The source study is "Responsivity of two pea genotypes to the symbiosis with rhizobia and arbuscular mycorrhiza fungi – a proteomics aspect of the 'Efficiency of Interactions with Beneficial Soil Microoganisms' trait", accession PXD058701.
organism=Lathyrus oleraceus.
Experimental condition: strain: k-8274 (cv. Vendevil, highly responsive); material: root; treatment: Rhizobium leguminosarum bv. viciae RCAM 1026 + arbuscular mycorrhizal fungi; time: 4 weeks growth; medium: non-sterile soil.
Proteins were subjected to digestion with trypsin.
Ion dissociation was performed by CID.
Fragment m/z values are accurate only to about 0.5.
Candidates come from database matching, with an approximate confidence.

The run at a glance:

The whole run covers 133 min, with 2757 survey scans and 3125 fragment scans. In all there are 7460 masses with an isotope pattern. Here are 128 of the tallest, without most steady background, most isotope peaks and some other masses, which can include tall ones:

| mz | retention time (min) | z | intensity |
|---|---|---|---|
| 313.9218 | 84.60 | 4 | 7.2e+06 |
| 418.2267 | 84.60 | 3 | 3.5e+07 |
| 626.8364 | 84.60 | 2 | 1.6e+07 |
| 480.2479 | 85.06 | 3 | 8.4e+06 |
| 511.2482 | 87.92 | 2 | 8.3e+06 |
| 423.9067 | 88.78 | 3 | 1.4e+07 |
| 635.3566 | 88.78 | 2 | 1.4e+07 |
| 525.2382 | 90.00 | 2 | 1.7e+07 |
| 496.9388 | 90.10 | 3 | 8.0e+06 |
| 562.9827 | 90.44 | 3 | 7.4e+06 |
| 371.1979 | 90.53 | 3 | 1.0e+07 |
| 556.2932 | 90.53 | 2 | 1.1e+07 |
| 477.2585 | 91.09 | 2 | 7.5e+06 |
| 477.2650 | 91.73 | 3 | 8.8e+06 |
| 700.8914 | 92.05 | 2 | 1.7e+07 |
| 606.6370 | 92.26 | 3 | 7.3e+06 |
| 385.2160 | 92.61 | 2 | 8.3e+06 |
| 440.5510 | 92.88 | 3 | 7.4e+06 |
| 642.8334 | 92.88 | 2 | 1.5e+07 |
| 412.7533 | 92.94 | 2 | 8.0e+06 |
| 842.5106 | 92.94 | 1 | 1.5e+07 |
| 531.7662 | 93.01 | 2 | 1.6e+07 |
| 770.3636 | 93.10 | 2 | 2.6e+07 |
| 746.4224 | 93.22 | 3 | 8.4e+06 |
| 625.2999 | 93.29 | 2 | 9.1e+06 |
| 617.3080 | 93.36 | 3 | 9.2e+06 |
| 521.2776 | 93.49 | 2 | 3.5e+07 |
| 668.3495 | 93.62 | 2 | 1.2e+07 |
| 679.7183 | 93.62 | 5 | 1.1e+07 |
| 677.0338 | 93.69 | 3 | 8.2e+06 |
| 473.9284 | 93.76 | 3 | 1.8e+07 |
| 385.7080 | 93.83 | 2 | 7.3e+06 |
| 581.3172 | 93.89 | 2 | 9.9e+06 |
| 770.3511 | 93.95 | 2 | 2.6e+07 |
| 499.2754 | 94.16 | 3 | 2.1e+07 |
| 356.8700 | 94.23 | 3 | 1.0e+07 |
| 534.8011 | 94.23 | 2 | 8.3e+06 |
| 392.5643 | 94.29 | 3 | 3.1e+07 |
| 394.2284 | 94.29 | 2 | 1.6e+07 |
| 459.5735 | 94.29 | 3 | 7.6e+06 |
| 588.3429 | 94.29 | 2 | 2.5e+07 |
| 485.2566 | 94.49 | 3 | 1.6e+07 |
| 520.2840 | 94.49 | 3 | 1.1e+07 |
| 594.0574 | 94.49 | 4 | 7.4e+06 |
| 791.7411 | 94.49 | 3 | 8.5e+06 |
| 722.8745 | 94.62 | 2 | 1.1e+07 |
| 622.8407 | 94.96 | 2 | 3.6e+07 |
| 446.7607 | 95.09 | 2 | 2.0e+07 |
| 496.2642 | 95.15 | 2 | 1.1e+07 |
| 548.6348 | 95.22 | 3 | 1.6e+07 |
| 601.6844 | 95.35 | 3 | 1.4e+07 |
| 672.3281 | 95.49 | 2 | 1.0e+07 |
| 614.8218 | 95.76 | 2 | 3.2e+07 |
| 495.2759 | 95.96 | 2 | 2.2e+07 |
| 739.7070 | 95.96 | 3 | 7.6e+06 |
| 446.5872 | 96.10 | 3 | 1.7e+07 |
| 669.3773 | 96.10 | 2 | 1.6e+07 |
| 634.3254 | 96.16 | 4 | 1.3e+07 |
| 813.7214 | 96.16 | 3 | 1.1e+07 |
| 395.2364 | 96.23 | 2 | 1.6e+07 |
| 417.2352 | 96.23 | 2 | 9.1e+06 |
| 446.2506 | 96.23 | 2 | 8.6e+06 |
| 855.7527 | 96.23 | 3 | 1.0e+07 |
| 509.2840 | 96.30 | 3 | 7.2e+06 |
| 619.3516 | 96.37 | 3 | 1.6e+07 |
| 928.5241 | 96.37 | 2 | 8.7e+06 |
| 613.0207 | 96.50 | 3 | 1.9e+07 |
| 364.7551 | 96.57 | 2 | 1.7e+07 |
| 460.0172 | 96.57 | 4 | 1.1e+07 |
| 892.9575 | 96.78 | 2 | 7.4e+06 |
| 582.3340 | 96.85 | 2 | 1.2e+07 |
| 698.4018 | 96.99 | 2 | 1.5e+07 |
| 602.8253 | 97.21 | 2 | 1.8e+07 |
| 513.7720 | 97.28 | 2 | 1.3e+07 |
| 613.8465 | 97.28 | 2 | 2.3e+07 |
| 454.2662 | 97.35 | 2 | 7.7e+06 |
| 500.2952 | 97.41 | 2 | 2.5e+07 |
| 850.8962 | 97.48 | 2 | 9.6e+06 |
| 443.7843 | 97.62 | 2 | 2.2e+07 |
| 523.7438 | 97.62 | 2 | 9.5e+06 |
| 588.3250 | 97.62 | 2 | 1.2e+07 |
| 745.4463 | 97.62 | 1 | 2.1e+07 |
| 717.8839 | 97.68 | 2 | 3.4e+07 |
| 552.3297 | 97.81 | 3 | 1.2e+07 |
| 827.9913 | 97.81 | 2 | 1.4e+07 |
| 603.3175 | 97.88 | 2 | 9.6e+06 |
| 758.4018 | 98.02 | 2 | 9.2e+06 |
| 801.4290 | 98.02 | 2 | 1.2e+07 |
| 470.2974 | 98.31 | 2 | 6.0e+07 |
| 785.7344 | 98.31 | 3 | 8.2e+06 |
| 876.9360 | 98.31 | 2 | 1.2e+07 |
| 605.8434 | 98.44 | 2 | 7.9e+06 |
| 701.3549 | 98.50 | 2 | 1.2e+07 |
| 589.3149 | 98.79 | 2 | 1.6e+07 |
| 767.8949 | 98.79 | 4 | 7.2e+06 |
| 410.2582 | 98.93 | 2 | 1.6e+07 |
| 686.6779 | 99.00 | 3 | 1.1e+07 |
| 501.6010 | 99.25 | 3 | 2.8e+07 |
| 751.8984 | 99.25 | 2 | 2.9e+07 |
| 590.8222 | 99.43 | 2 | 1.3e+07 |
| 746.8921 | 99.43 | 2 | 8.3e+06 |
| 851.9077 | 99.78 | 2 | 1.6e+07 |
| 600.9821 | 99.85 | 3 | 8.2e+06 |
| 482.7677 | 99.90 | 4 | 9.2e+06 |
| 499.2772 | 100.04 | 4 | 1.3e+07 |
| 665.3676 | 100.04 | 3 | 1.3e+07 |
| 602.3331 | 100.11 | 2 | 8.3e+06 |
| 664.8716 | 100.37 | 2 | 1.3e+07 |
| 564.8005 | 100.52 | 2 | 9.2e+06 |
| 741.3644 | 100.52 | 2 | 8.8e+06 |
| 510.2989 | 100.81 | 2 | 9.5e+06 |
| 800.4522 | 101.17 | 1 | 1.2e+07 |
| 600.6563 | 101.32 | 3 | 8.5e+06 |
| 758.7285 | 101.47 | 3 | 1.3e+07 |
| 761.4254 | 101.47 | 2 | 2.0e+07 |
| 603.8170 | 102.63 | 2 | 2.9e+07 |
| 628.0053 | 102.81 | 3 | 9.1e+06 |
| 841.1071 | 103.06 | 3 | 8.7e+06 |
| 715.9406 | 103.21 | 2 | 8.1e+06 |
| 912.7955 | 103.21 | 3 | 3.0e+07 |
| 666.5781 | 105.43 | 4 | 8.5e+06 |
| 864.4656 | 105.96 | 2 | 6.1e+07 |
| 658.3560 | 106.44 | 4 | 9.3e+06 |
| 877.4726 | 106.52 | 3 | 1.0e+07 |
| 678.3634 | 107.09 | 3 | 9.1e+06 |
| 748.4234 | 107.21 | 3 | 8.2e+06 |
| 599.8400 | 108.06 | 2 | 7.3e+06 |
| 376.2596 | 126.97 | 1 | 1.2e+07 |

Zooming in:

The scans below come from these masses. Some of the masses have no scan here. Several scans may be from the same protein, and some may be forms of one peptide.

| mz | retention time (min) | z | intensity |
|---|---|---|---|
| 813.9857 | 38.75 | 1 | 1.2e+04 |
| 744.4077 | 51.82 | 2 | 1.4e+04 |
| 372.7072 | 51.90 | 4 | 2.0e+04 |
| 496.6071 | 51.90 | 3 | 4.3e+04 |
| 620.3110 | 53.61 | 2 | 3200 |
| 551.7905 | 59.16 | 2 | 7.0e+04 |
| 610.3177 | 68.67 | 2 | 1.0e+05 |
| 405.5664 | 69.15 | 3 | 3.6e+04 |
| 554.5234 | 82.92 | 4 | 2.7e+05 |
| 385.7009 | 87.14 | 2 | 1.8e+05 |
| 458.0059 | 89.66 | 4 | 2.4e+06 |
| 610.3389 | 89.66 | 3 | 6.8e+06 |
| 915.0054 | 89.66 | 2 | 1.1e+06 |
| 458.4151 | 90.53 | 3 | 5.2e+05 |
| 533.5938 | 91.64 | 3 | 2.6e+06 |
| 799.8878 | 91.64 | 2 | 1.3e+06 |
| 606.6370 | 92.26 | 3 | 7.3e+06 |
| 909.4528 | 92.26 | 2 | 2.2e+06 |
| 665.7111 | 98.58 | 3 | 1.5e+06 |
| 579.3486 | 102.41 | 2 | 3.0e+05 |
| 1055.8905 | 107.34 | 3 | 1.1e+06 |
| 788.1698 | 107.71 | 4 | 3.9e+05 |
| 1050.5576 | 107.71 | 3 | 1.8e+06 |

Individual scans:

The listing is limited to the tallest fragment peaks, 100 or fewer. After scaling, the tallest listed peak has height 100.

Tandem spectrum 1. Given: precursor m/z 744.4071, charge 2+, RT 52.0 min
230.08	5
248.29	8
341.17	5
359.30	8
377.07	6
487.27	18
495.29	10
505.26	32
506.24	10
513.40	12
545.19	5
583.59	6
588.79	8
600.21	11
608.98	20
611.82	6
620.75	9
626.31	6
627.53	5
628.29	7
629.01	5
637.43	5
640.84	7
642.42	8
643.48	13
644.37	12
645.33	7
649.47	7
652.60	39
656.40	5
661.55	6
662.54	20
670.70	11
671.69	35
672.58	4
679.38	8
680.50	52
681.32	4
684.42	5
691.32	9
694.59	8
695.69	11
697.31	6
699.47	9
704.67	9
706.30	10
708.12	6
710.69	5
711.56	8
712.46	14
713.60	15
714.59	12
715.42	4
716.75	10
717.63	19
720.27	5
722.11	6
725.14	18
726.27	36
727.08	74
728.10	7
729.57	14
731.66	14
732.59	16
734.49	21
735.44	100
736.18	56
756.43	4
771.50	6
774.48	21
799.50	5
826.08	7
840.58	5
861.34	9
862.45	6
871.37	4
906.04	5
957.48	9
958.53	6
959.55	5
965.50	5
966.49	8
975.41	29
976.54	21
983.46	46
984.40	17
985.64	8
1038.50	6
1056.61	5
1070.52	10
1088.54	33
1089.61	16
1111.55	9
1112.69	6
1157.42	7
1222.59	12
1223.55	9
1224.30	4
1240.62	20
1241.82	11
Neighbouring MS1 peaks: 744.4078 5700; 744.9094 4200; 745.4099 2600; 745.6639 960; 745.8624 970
Annotation:
y4	505.26
y7 +GPD	774.48
y8 +S	861.34
y9 +N	975.41
y10 +L	1088.54
y11++ +K	608.98
y12++ +S	652.60
b5	513.40
b8 +NSG	771.50
b10 +PD	983.46
b11 +K	1111.55
b12 +E	1240.62
y2-H2O	230.08
y4-H2O	487.27
y7-H2O	756.43
y9-H2O	957.48
y10-H2O	1070.52
b5-H2O	495.29
b7-NH3	697.31
b10-H2O	965.50
b10-NH3	966.49
b12-H2O	1222.59
precursor-H2O++	735.44
precursor-NH3++	736.18
y4 isotope	506.24
y8 isotope	862.45
y9-H2O isotope	958.53
y9 isotope	976.54
b10 isotope	984.40
y10 isotope	1089.61
b11 isotope	1112.69
b12-H2O isotope	1223.55
b12 isotope	1241.82
Peptide candidates:
1. ALSKLNSGPDKETK 99%
Source protein: ATP synthase subunit gamma, mitochondrial (KIW84_040333, A0A9D4X9X4)

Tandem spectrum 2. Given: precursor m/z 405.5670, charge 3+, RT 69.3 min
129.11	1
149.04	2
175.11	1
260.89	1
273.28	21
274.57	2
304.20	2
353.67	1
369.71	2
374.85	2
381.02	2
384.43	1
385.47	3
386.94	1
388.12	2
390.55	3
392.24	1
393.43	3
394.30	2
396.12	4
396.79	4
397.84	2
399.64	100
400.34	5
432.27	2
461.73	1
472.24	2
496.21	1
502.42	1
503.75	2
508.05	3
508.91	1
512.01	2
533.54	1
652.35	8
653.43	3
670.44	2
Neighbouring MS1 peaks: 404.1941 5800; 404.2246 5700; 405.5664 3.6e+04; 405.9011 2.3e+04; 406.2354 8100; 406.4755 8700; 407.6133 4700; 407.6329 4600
Annotation:
y3 +KER	432.27
y4++ +I	273.28
y7++ +LRE	472.24
y8++ +A	508.05
b4	385.47
b6-H2O	652.35
b9-H2O++	512.01
precursor-H2O+++	399.64
b6-H2O isotope	653.43
Peptide candidates:
1. EAALREIKER 85%
Source protein: Uncharacterized protein (KIW84_015338, A0A9D5BQI8)

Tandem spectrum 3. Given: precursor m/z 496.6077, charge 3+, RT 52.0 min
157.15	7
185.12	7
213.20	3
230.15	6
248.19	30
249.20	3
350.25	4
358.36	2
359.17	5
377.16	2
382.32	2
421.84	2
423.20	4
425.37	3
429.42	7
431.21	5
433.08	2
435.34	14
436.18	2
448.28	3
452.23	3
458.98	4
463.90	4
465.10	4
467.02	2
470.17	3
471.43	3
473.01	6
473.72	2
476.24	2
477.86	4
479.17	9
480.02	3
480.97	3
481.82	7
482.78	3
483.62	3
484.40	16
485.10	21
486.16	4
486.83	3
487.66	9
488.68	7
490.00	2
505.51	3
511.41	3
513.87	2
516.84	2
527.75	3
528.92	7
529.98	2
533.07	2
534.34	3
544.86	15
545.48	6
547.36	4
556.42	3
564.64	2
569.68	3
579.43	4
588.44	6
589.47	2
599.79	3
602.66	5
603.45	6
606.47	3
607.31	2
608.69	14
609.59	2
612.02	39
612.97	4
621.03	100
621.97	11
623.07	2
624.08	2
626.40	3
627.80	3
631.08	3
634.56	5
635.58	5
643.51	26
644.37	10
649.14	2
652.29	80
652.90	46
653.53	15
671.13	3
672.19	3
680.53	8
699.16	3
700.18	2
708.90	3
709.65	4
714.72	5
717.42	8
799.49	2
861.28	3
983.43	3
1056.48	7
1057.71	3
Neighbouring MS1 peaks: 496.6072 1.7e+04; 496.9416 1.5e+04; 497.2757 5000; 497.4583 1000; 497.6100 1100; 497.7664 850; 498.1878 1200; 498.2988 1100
Annotation:
y2 +TK	248.19
y6	717.42
y10++	544.86
y11++ +K	608.69
y12++ +S	652.29
b2 +AL	185.12
b12++	621.03
y9-H2O++	479.17
y12-H2O++	643.51
b12-H2O++	612.02
a2	157.15
Peptide candidates:
1. ALSKLNSGPDKETK 99%
Source protein: ATP synthase subunit gamma, mitochondrial (KIW84_040333, A0A9D4X9X4)

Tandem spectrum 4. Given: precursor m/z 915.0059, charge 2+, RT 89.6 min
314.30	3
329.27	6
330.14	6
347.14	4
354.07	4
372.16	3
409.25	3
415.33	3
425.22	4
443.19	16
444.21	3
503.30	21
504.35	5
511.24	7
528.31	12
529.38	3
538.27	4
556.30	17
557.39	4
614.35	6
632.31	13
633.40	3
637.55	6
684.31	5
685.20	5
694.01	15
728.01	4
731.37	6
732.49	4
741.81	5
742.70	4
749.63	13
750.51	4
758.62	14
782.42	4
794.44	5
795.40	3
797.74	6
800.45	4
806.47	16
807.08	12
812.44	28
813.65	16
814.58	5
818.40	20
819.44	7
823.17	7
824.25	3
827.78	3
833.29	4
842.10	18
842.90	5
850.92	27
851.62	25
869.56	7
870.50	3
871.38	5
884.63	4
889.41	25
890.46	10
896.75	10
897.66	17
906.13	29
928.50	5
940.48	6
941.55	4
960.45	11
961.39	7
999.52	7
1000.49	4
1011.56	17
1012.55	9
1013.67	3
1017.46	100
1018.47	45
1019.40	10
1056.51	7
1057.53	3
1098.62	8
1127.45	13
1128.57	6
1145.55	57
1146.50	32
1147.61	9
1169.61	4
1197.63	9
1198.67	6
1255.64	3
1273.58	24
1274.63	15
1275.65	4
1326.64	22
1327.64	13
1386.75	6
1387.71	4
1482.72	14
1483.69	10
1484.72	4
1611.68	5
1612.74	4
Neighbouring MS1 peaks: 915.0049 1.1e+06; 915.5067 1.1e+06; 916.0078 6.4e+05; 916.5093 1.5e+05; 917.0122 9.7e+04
Annotation:
y3 +EAK	347.14
y5 +GV	503.30
y6 +E	632.31
y7 +V	731.37
y8 +S	818.40
y9 +A	889.41
y10 +A	960.45
y11 +G	1017.46
y12 +K	1145.55
y13 +K	1273.58
y14 +I	1386.75
y14++	694.01
y15++ +E	758.62
b4	443.19
b5 +I	556.30
b6 +K	684.31
b7 +K	812.44
b8 +G	869.56
b9 +A	940.48
b10 +A	1011.56
b11 +S	1098.62
b12 +V	1197.63
b13 +E	1326.64
b15 +GV	1482.72
b16 +E	1611.68
b16++	806.47
b17++ +A	842.10
y3-NH3	330.14
y6-H2O	614.35
y8-H2O	800.45
y9-H2O	871.38
y11-H2O	999.52
y13-H2O	1255.64
b4-H2O	425.22
b5-H2O	538.27
b7-H2O	794.44
a5	528.31
a12	1169.61
precursor-H2O++	906.13
b4 isotope	444.21
y5 isotope	504.35
b5 isotope	557.39
y6 isotope	633.40
y8 isotope	819.44
b8 isotope	870.50
y9 isotope	890.46
b9 isotope	941.55
y10 isotope	961.39
b10 isotope	1012.55
y11 isotope	1018.47
y12 isotope	1146.50
b12 isotope	1198.67
y13 isotope	1274.63
b13 isotope	1327.64
y14 isotope	1387.71
b15 isotope	1483.69
b16 isotope	1612.74
Peptide candidates:
1. LAEEIKKGAASVEGVEAK 99%
Source protein: NAD(P)H dehydrogenase (quinone) (KIW84_072770, A0A9D4VPG2)

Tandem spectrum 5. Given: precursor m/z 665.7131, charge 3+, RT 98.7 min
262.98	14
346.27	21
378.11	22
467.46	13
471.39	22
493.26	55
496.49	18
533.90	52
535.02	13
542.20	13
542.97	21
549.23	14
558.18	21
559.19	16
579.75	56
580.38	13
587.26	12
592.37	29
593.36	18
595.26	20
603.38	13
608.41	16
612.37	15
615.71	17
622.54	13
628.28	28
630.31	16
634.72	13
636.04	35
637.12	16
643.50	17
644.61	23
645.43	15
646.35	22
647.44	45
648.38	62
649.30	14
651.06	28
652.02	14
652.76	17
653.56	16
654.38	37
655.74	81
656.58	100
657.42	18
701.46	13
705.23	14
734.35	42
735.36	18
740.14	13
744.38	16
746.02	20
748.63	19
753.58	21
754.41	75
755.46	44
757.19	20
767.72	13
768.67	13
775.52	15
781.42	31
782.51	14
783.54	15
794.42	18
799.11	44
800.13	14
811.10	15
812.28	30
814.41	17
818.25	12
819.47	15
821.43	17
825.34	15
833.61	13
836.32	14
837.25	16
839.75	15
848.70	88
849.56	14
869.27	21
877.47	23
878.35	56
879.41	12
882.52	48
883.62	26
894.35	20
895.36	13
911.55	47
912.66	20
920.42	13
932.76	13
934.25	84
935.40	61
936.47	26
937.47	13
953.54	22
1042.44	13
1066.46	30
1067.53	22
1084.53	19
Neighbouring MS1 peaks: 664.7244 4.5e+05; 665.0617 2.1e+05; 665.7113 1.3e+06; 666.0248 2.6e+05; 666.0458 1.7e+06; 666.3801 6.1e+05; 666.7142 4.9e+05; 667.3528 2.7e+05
Annotation:
y4	471.39
y6 +PW	754.41
y7 +A	825.34
y8 +G	882.52
y9 +A	953.54
y10 +M	1084.53
y11++ +V	592.37
y16++	877.47
y17++ +I	934.25
b5	612.37
b7 +EA	812.28
b8 +V	911.55
b9 +M	1042.44
b7-H2O	794.42
y10++ or y15+++	542.97
y6 isotope	755.46
y8 isotope	883.62
b8 isotope	912.66
Peptide candidates:
1. KIQEIEAVMAGAPWPVKK 90%
Source protein: Xaa-Pro dipeptidase (KIW84_070578, A0A9D4VI62)

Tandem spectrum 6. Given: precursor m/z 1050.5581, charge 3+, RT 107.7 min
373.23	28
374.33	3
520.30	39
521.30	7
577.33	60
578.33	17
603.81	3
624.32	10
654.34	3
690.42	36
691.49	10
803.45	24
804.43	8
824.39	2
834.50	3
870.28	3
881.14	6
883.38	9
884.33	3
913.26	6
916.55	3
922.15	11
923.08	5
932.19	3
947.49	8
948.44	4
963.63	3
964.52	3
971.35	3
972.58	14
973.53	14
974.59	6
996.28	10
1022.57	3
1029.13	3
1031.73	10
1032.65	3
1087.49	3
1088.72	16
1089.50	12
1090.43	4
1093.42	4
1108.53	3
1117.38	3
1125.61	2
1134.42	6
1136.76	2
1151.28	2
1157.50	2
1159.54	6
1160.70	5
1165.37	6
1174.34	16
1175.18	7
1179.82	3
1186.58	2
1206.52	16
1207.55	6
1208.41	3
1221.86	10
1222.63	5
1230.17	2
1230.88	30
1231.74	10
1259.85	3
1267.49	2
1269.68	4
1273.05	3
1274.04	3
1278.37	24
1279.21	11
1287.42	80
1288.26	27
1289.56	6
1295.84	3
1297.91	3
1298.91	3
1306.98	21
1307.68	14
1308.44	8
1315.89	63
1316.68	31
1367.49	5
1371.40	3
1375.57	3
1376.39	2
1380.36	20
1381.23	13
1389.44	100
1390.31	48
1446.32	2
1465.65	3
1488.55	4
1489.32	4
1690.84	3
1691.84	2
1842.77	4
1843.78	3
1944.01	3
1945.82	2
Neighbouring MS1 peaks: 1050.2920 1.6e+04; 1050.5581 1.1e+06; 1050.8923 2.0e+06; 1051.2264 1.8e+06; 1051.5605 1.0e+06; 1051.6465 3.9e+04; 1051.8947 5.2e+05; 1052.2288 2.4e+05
Annotation:
y3 +PTR	373.23
y4 +F	520.30
y5 +G	577.33
y6 +L	690.42
y7 +L	803.45
y8 +L	916.55
y9 +G	973.53
y10 +D	1088.72
y11 +A	1159.54
y17++	922.15
y18 +T	1944.01
y18++	972.58
y19++ +I	1029.13
b9	883.38
b12 +PII	1206.52
b12++	603.81
b13 +T	1307.68
b13++	654.34
b16++ +PNE	824.39
b17++ +L	881.14
b19++ +TE	996.28
b20++ +A	1031.73
b23++ +DGL	1174.34
b24++ +L	1230.88
b25++ +L	1287.42
b26++ +G	1315.89
b27++ +F	1389.44
b22-H2O++	1108.53
b24-H2O++	1221.86
b25-H2O++	1278.37
b27-H2O++	1380.36
b26-H2O++ or b26-NH3++	1306.98
y3 isotope	374.33
y4 isotope	521.30
y5 isotope	578.33
y6 isotope	691.49
y7 isotope	804.43
b9 isotope	884.33
y9 isotope	974.59
y11 isotope	1160.70
b12 isotope	1207.55
Peptide candidates:
1. MGAPPKSDVPIITPNELTEADGLLLGFPTR 99%
Source protein: NAD(P)H dehydrogenase (quinone) (KIW84_072770, A0A9D4VPG2)

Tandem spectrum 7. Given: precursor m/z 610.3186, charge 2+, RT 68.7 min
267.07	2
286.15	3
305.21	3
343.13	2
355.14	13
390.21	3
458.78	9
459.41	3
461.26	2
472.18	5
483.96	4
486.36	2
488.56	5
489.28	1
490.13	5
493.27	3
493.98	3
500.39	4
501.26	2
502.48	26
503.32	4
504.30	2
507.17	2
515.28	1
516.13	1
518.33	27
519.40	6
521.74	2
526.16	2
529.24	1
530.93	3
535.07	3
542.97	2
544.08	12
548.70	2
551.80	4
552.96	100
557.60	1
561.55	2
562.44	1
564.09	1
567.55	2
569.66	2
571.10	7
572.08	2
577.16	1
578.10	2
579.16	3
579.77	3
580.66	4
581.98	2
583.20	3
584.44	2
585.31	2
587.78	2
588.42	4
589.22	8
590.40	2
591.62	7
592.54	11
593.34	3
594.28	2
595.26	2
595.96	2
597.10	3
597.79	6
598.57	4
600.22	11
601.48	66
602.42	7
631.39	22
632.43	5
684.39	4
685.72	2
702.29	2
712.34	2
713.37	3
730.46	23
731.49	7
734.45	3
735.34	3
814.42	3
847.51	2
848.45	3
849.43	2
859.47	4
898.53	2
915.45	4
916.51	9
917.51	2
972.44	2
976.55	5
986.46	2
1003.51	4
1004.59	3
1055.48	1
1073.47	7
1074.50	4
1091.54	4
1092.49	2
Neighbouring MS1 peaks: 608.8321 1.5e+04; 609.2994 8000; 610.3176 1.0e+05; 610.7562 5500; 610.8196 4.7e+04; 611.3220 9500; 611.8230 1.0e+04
Annotation:
y3 +GTK	305.21
y4 +R	461.26
y5 +G	518.33
y6 +L	631.39
y7 +V	730.46
y8 +E	859.47
y9 +G	916.51
y9++	458.78
y10 +S	1003.51
y10++	502.48
y11++ +T	552.96
b5	490.13
b6 +V	589.22
b7 +L	702.29
b9 +GR	915.45
b10 +G	972.44
b11 +T	1073.47
y7-NH3	713.37
y11-H2O++	544.08
b3-H2O	286.15
b5-H2O	472.18
b7-H2O	684.39
precursor-H2O++	601.48
y5 isotope	519.40
b6 isotope	590.40
y6 isotope	632.43
y7 isotope	731.49
y9 isotope	917.51
y10 isotope	1004.59
b11 isotope	1074.50
Peptide candidates:
1. DTSGEVLGRGTK 99%
Source protein: Histidine kinase/HSP90-like ATPase domain-containing protein (KIW84_054678, A0A9D5AIS4)

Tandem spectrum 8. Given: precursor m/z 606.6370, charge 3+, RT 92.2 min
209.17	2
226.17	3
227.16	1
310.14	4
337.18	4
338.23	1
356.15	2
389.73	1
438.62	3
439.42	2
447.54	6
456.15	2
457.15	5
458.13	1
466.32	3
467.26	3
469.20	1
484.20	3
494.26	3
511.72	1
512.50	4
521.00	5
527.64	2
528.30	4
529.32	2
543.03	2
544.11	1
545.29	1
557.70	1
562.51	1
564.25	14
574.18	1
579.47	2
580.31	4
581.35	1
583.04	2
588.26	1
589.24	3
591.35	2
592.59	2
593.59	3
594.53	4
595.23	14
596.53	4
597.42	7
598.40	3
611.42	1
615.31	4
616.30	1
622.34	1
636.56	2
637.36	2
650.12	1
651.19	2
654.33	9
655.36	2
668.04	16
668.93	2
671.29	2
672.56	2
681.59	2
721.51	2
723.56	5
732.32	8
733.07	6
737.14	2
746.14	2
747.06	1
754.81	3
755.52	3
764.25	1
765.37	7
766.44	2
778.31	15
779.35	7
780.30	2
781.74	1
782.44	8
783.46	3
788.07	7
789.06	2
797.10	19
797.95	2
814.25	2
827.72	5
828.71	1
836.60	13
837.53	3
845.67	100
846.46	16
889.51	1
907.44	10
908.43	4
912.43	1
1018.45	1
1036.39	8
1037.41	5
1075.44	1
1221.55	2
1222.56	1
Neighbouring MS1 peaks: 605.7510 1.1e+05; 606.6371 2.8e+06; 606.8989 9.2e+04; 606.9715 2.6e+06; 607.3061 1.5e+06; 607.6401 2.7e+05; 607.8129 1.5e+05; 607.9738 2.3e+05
Annotation:
y2 +YK	310.14
y3 +F	457.15
y4 +A	528.30
y5 +S	615.31
y6 +Y	778.31
y7 +E	907.44
y8 +E	1036.39
y11++ +IGK	668.04
y12++ +E	732.32
y13++ +E	797.10
y14++ +P	845.67
y14+++	564.25
b2 +KP	226.17
b4 +EE	484.20
b6 +IG	654.33
b7 +K	782.44
b9++ +EE	521.00
b13++	754.81
b3-H2O	337.18
b4-H2O	466.32
b4-NH3	467.26
b5-NH3	580.31
b7-NH3	765.37
b14++ or y14-H2O++	836.60
y3 isotope	458.13
y4 isotope	529.32
b5-NH3 isotope	581.35
y5 isotope	616.30
b6 isotope	655.36
b7-NH3 isotope	766.44
y6 isotope	779.35
b7 isotope	783.46
y7 isotope	908.43
y8 isotope	1037.41
Peptide candidates:
1. KPEEIGKEEYSAFYK 99%
Source protein: Histidine kinase/HSP90-like ATPase domain-containing protein (KIW84_054678, A0A9D5AIS4)

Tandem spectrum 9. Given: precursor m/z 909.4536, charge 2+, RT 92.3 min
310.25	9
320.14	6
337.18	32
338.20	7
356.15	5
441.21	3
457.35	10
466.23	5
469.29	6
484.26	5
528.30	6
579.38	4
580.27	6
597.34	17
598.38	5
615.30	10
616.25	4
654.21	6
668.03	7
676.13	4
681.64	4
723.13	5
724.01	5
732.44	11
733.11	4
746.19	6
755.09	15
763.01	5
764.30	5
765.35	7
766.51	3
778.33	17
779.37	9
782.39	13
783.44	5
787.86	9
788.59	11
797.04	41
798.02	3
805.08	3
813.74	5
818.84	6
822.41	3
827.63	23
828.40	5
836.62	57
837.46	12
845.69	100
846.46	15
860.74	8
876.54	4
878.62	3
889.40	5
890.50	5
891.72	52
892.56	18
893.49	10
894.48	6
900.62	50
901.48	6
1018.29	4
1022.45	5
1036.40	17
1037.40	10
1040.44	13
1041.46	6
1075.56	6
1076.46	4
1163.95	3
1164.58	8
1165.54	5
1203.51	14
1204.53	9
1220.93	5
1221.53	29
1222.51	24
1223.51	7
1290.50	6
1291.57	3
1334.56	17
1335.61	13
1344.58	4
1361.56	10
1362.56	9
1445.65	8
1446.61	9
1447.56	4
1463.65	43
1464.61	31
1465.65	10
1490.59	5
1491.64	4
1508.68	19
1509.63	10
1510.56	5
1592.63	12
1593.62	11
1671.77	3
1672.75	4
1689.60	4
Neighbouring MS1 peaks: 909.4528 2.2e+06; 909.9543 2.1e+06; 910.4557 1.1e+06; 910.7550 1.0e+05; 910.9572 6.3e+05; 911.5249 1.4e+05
The same neutral mass as scan 8, at another charge and at about the same time. Shared peaks include that scan's y3, y4, y5, y6, y8, y12++, y13++ and y14++.
Annotation:
y2 +YK	310.25
y3 +F	457.35
y4 +A	528.30
y5 +S	615.30
y6 +Y	778.33
y8 +EE	1036.40
y9 +K	1164.58
y10 +G	1221.53
y11 +I	1334.56
y12 +E	1463.65
y12++	732.44
y13 +E	1592.63
y13++	797.04
y14++ +P	845.69
b4	484.26
b5 +I	597.34
b6 +G	654.21
b7 +K	782.39
b9 +EE	1040.44
b10 +Y	1203.51
b11 +S	1290.50
b12 +A	1361.56
b13 +F	1508.68
b13++	755.09
y7-H2O	889.40
y12-H2O	1445.65
y12-NH3	1446.61
y13-H2O++	787.86
b3-H2O	337.18
b4-H2O	466.23
b5-H2O	579.38
b5-NH3	580.27
b7-H2O	764.30
b7-NH3	765.35
b9-H2O	1022.45
b12-NH3	1344.58
b13-H2O	1490.59
b14++ or y14-H2O++	836.62
precursor-H2O++	900.62
b5 isotope	598.38
y5 isotope	616.25
b7-NH3 isotope	766.51
y6 isotope	779.37
b7 isotope	783.44
y8 isotope	1037.40
b9 isotope	1041.46
y9 isotope	1165.54
y10 isotope	1222.51
b11 isotope	1291.57
y11 isotope	1335.61
b12 isotope	1362.56
y12-NH3 isotope	1447.56
y12 isotope	1464.61
b13 isotope	1509.63
y13 isotope	1593.62
Peptide candidates:
1. KPEEIGKEEYSAFYK 99%
Source protein: Histidine kinase/HSP90-like ATPase domain-containing protein (KIW84_054678, A0A9D5AIS4)

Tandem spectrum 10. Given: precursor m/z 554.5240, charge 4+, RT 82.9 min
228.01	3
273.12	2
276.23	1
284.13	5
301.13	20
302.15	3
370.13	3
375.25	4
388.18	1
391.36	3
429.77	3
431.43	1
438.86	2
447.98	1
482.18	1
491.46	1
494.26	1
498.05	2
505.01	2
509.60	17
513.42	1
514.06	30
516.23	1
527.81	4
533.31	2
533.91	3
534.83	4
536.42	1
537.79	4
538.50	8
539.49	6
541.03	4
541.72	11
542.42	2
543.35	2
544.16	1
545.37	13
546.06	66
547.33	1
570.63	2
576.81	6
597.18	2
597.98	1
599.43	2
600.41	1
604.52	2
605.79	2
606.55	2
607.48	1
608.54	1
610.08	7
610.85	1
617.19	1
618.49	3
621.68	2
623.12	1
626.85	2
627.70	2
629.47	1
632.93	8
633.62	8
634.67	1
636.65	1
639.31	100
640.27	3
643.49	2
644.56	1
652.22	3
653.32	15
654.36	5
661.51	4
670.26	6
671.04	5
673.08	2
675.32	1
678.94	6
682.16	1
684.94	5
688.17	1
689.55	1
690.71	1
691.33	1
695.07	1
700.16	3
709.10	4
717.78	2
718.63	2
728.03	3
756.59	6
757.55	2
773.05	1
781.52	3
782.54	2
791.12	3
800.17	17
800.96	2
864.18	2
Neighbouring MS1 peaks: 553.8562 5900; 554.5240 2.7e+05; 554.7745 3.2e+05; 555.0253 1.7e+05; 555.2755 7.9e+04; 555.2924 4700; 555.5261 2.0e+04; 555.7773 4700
Annotation:
y3 +VTR	375.25
y5 +DY	653.32
y6 +K	781.52
y9++ +TSL	541.72
y12++ +DEQ	728.03
y14++ +SG	800.17
y17+++ +STK	639.31
b2 +YH	301.13
b3-H2O	370.13
a2	273.12
y5 isotope	654.36
y6 isotope	782.54
Peptide candidates:
1. YHSTKSGDEQTSLKDYVTR 99%
Source protein: Histidine kinase/HSP90-like ATPase domain-containing protein (KIW84_054678, A0A9D5AIS4)

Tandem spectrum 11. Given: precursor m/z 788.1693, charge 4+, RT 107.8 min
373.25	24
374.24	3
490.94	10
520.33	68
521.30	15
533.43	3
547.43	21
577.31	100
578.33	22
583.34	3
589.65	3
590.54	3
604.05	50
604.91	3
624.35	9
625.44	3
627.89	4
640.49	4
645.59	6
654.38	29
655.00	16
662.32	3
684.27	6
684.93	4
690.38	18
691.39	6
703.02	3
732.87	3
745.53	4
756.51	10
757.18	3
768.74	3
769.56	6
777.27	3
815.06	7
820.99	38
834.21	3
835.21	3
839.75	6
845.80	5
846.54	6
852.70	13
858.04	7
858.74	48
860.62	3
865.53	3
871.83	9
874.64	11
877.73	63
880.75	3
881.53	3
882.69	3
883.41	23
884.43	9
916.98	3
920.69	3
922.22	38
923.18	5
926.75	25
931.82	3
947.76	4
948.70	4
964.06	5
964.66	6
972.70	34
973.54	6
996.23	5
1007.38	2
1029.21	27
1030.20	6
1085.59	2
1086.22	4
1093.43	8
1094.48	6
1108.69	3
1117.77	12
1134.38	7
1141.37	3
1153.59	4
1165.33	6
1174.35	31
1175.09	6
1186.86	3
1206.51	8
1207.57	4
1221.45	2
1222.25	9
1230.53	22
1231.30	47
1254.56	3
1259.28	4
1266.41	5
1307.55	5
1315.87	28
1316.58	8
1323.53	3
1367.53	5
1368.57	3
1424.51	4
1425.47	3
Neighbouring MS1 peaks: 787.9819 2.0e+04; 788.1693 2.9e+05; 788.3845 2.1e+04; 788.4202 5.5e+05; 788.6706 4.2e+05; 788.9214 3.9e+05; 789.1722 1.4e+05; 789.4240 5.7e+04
Same neutral mass as scan 6, in a different charge state and at about the same time. The peaks in common include scan 6's b26++, y3, y4, y5, y6, y17++, y18++ and y19++.
Annotation:
y3 +PTR	373.25
y4 +F	520.33
y5 +G	577.31
y6 +L	690.38
y17++	922.22
y18++ +T	972.70
y19++ +I	1029.21
y20++ +I	1085.59
b9	883.41
b10++ +P	490.94
b11++ +I	547.43
b12 +I	1206.51
b12++	604.05
b13++ +T	654.38
b22++	1117.77
b23++ +L	1174.35
b24++ +L	1230.53
b26++ +LG	1315.87
y3 isotope	374.24
y4 isotope	521.30
y5 isotope	578.33
y6 isotope	691.39
b9 isotope	884.43
b12 isotope	1207.57
Peptide candidates:
1. MGAPPKSDVPIITPNELTEADGLLLGFPTR 99%
Source protein: NAD(P)H dehydrogenase (quinone) (KIW84_072770, A0A9D4VPG2)

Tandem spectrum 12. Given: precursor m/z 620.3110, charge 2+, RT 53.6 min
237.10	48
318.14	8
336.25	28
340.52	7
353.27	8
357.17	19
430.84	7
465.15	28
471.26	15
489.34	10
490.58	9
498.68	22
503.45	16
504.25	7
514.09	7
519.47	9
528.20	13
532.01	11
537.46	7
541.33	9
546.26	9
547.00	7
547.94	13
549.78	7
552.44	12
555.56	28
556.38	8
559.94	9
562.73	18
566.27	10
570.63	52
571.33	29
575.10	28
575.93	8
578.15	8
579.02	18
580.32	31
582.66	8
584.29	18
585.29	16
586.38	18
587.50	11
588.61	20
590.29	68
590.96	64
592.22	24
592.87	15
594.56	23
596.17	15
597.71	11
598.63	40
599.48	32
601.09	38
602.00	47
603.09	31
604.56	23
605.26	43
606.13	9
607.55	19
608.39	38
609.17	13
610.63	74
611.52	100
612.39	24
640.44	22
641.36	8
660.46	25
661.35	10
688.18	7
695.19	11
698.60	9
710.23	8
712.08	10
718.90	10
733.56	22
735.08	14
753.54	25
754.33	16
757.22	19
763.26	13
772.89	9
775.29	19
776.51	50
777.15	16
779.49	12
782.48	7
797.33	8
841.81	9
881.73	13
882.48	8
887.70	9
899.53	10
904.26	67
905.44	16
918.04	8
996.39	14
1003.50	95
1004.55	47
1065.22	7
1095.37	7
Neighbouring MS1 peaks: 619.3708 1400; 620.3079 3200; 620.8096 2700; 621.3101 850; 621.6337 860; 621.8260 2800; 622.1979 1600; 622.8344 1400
Annotation:
y5	489.34
y7 +GN	660.46
y8 +D	775.29
y9 +E	904.26
y10 +V	1003.50
y11++ +H	570.63
b2 +VH	237.10
b3 +V	336.25
b4 +E	465.15
b5 +D	580.32
y5-H2O	471.26
b3-H2O	318.14
precursor-H2O++	611.52
y7 isotope	661.35
y9 isotope	905.44
y10 isotope	1004.55
Peptide candidates:
1. VHVEDGNSAGVR 99%
Source protein: PB1 domain-containing protein (KIW84_066001, A0A9D5A842)

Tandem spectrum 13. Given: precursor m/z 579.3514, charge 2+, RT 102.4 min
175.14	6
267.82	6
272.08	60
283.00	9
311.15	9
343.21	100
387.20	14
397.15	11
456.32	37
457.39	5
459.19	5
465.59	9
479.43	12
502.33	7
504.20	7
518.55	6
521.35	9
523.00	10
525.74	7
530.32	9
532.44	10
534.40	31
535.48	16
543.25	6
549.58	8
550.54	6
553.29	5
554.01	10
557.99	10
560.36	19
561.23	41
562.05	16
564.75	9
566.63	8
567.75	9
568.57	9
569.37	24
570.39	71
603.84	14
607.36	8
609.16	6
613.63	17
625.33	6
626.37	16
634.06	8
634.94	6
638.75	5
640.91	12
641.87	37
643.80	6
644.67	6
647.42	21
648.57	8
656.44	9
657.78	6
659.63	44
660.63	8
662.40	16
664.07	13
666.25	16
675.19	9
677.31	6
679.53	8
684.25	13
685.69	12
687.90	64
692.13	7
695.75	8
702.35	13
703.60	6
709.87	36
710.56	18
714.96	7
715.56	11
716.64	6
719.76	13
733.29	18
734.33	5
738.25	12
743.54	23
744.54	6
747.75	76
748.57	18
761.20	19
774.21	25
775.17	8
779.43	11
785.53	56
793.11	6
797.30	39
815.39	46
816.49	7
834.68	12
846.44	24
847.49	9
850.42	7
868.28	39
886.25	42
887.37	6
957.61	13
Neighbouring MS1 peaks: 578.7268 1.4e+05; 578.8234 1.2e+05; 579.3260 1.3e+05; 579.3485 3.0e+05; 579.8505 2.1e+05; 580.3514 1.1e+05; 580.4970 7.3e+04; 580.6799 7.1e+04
Annotation:
y1 +R	175.14
y2 +P	272.08
y3 +A	343.21
y4 +I	456.32
y5 +L	569.37
y6 +S	656.44
y7 +S	743.54
y9 +TL	957.61
y9++	479.43
b5	502.33
b7 +SL	702.35
b8 +I	815.39
b4-H2O	397.15
a4	387.20
precursor-H2O++	570.39
y4 isotope	457.39
y7 isotope	744.54
b8 isotope	816.49
Peptide candidates:
1. SITLSSLIAPR 99%
Source protein: Ribonuclease (KIW84_051821, A0A9D4WM19)

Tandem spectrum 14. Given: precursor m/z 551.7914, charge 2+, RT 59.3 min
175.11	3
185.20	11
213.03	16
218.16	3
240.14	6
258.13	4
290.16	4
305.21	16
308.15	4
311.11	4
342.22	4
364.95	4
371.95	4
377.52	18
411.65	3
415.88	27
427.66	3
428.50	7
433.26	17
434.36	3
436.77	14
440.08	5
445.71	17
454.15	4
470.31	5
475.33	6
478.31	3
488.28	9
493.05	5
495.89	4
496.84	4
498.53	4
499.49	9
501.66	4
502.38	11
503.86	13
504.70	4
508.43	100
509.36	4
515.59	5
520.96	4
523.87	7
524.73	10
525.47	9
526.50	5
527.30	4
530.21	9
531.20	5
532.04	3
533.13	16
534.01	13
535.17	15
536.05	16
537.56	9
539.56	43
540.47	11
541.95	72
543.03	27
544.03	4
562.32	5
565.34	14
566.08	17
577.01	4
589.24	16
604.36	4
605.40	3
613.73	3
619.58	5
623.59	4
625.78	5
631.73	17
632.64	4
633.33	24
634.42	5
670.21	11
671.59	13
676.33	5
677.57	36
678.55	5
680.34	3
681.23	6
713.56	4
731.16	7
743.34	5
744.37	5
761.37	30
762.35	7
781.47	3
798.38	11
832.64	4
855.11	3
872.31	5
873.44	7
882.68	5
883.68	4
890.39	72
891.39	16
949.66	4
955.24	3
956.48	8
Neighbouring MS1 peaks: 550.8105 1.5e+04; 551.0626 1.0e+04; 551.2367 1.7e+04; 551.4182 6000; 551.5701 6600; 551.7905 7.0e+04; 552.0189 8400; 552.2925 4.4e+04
Annotation:
y2 +AK	218.16
y3 +S	305.21
y4 +Q	433.26
y5 +E	562.32
y6 +A	633.33
y7 +Q	761.37
y8 +E	890.39
y8++	445.71
y9++ +L	502.38
b2 +VL	213.03
b3 +E	342.22
b4 +Q	470.31
b6 +AE	670.21
b7 +Q	798.38
b9 +SA	956.48
y7-H2O	743.34
y7-NH3	744.37
y8-NH3	873.44
a2	185.20
y4 isotope	434.36
y6 isotope	634.42
y7 isotope	762.35
y8 isotope	891.39
Peptide candidates:
1. VLEQAEQSAK 99%
Source protein: Ribonuclease (KIW84_051821, A0A9D4WM19)

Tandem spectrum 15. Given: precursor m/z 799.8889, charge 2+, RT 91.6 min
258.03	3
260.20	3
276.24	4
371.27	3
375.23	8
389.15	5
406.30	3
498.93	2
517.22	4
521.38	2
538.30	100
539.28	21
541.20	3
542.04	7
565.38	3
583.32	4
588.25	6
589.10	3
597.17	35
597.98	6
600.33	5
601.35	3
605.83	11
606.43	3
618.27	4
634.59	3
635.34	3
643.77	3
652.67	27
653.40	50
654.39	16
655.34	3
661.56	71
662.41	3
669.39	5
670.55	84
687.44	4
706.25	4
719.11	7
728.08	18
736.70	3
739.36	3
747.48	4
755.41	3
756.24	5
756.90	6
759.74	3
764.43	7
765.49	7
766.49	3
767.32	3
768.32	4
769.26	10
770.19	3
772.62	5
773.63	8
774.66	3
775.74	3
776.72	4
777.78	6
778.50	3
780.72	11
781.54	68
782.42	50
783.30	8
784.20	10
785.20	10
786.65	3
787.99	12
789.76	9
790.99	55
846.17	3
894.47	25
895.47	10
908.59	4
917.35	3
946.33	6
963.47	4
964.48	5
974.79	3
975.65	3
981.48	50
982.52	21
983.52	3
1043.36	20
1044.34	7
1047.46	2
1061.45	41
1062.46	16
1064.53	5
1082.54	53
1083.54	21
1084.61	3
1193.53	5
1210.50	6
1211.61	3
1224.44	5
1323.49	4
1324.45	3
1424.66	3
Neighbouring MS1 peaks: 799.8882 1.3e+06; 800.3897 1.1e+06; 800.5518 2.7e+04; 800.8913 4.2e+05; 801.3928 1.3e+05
Compared with scan 10, the neutral mass is about 616.30 Da lighter. Shared peaks include scan 10's y3, y5, y6 and y12++.
Annotation:
y2 +TR	276.24
y3 +V	375.23
y4 +Y	538.30
y5 +D	653.40
y6 +K	781.54
y7 +L	894.47
y8 +S	981.48
y9 +T	1082.54
y10++ +Q	605.83
y11++ +E	670.55
y12++ +D	728.08
b3 +SGD	260.20
b4 +E	389.15
b5 +Q	517.22
b6 +T	618.27
b9 +SLK	946.33
b10 +D	1061.45
b11 +Y	1224.44
b12 +V	1323.49
b13 +T	1424.66
y6-NH3	764.43
y8-H2O	963.47
y8-NH3	964.48
y9-H2O	1064.53
b10-H2O	1043.36
precursor-H2O++	790.99
y4 isotope	539.28
y5 isotope	654.39
y7 isotope	895.47
y8 isotope	982.52
b10 isotope	1062.46
y9 isotope	1083.54
b12 isotope	1324.45
Peptide candidates:
1. SGDEQTSLKDYVTR 99%
Source protein: Histidine kinase/HSP90-like ATPase domain-containing protein (KIW84_054678, A0A9D5AIS4)

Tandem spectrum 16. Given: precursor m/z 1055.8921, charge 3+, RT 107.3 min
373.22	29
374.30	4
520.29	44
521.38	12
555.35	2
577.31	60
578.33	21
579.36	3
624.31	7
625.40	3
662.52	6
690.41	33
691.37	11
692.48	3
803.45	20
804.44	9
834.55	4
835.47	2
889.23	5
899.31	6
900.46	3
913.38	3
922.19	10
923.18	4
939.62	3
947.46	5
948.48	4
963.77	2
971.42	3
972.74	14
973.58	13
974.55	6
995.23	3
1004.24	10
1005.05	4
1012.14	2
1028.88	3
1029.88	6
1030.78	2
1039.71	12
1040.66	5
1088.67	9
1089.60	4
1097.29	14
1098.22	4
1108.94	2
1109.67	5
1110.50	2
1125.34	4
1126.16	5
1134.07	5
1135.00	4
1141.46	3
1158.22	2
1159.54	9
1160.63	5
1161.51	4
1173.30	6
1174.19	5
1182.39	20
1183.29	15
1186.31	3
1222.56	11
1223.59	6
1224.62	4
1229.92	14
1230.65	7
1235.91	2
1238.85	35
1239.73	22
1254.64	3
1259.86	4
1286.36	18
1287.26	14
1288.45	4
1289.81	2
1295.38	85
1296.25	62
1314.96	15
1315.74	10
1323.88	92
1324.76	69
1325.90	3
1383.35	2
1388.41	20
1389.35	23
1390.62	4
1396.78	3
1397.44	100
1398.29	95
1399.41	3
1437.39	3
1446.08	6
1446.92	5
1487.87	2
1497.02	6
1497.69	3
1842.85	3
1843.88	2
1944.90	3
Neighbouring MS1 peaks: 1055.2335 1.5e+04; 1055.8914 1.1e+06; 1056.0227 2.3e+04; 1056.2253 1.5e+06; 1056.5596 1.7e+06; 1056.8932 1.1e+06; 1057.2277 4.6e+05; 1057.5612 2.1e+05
Against scan 6, the neutral mass is about 16.00 Da heavier. The peaks in common include scan 6's y5, y6, y7, y9, y10, y11, y17++ and y18++. Moved by the same mass, divided by the ion's charge: that scan's b12 to 1222.56, b13++ to 662.52, b19++ to 1004.24, b20++ to 1039.71, b23++ to 1182.39.
Annotation:
y3 +PTR	373.22
y4 +F	520.29
y5 +G	577.31
y6 +L	690.41
y7 +L	803.45
y9 +GL	973.58
y10 +D	1088.67
y11 +A	1159.54
y17++	922.19
y18++ +T	972.74
y21++ +PII	1134.07
b11	1109.67
b11++	555.35
b12 +I	1222.56
b13++ +T	662.52
b18++	939.62
b19++ +E	1004.24
b20++ +A	1039.71
b21++ +D	1097.29
b23++ +GL	1182.39
b24++ +L	1238.85
b25++ +L	1295.38
b26++ +G	1323.88
b24-H2O++	1229.92
b25-H2O++	1286.36
b26-H2O++	1314.96
b27-H2O++ or y26-H2O++	1388.41
y26++ or b27++	1397.44
y3 isotope	374.30
y4 isotope	521.38
y5 isotope	578.33
y6 isotope	691.37
y7 isotope	804.44
y9 isotope	974.55
y10 isotope	1089.60
b11 isotope	1110.50
y11 isotope	1160.63
b12 isotope	1223.59
Peptide candidates:
1. M(+15.99)GAPPKSDVPIITPNELTEADGLLLGFPTR 98%
Source protein: NAD(P)H dehydrogenase (quinone) (KIW84_072770, A0A9D4VPG2)

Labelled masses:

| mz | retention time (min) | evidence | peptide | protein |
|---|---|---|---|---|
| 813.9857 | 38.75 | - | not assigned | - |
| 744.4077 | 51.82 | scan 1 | ALSKLNSGPDKETK | ATP synthase subunit gamma, mitochondrial (A0A9D4X9X4) |
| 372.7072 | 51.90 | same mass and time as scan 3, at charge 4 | ALSKLNSGPDKETK | ATP synthase subunit gamma, mitochondrial (A0A9D4X9X4) |
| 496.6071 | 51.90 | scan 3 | ALSKLNSGPDKETK | ATP synthase subunit gamma, mitochondrial (A0A9D4X9X4) |
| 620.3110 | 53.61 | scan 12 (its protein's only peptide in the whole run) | VHVEDGNSAGVR | PB1 domain-containing protein (A0A9D5A842) (rests on one peptide) |
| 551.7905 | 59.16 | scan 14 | VLEQAEQSAK | Ribonuclease (A0A9D4WM19) |
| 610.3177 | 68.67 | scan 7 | DTSGEVLGRGTK | Histidine kinase/HSP90-like ATPase domain-containing protein (A0A9D5AIS4) |
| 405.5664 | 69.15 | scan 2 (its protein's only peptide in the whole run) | EAALREIKER | Uncharacterized protein (A0A9D5BQI8) (rests on one peptide) |
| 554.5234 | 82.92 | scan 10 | YHSTKSGDEQTSLKDYVTR | Histidine kinase/HSP90-like ATPase domain-containing protein (A0A9D5AIS4) |
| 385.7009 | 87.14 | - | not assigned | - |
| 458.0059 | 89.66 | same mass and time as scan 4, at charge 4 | LAEEIKKGAASVEGVEAK | NAD(P)H dehydrogenase (quinone) (A0A9D4VPG2) |
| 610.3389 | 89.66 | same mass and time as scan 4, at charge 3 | LAEEIKKGAASVEGVEAK | NAD(P)H dehydrogenase (quinone) (A0A9D4VPG2) |
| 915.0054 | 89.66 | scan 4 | LAEEIKKGAASVEGVEAK | NAD(P)H dehydrogenase (quinone) (A0A9D4VPG2) |
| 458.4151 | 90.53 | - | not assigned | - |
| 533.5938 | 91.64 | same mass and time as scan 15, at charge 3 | SGDEQTSLKDYVTR | Histidine kinase/HSP90-like ATPase domain-containing protein (A0A9D5AIS4) |
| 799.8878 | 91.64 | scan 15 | SGDEQTSLKDYVTR | Histidine kinase/HSP90-like ATPase domain-containing protein (A0A9D5AIS4) |
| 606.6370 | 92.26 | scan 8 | KPEEIGKEEYSAFYK | Histidine kinase/HSP90-like ATPase domain-containing protein (A0A9D5AIS4) |
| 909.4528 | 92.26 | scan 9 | KPEEIGKEEYSAFYK | Histidine kinase/HSP90-like ATPase domain-containing protein (A0A9D5AIS4) |
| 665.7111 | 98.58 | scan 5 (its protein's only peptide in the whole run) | KIQEIEAVMAGAPWPVKK | Xaa-Pro dipeptidase (A0A9D4VI62) (rests on one peptide) |
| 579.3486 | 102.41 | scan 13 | SITLSSLIAPR | Ribonuclease (A0A9D4WM19) |
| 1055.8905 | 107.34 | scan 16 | M(+15.99)GAPPKSDVPIITPNELTEADGLLLGFPTR | NAD(P)H dehydrogenase (quinone) (A0A9D4VPG2) |
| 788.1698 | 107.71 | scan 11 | MGAPPKSDVPIITPNELTEADGLLLGFPTR | NAD(P)H dehydrogenase (quinone) (A0A9D4VPG2) |
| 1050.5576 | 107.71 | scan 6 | MGAPPKSDVPIITPNELTEADGLLLGFPTR | NAD(P)H dehydrogenase (quinone) (A0A9D4VPG2) |

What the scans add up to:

- Scans 4, 6, 11 and 16: 2 peptides of NAD(P)H dehydrogenase (quinone) (KIW84_072770, A0A9D4VPG2). These scans cover residues 20-37 and 53-82 of its 204 residues.
- Scans 7, 8, 9, 10 and 15: 4 peptides of Histidine kinase/HSP90-like ATPase domain-containing protein (KIW84_054678, A0A9D5AIS4). These scans cover residues 162-173, 271-285 and 436-454 of its 699 residues.
- Scans 13 and 14: 2 peptides of Ribonuclease (KIW84_051821, A0A9D4WM19). These scans cover residues 43-53 and 696-705 of its 989 residues.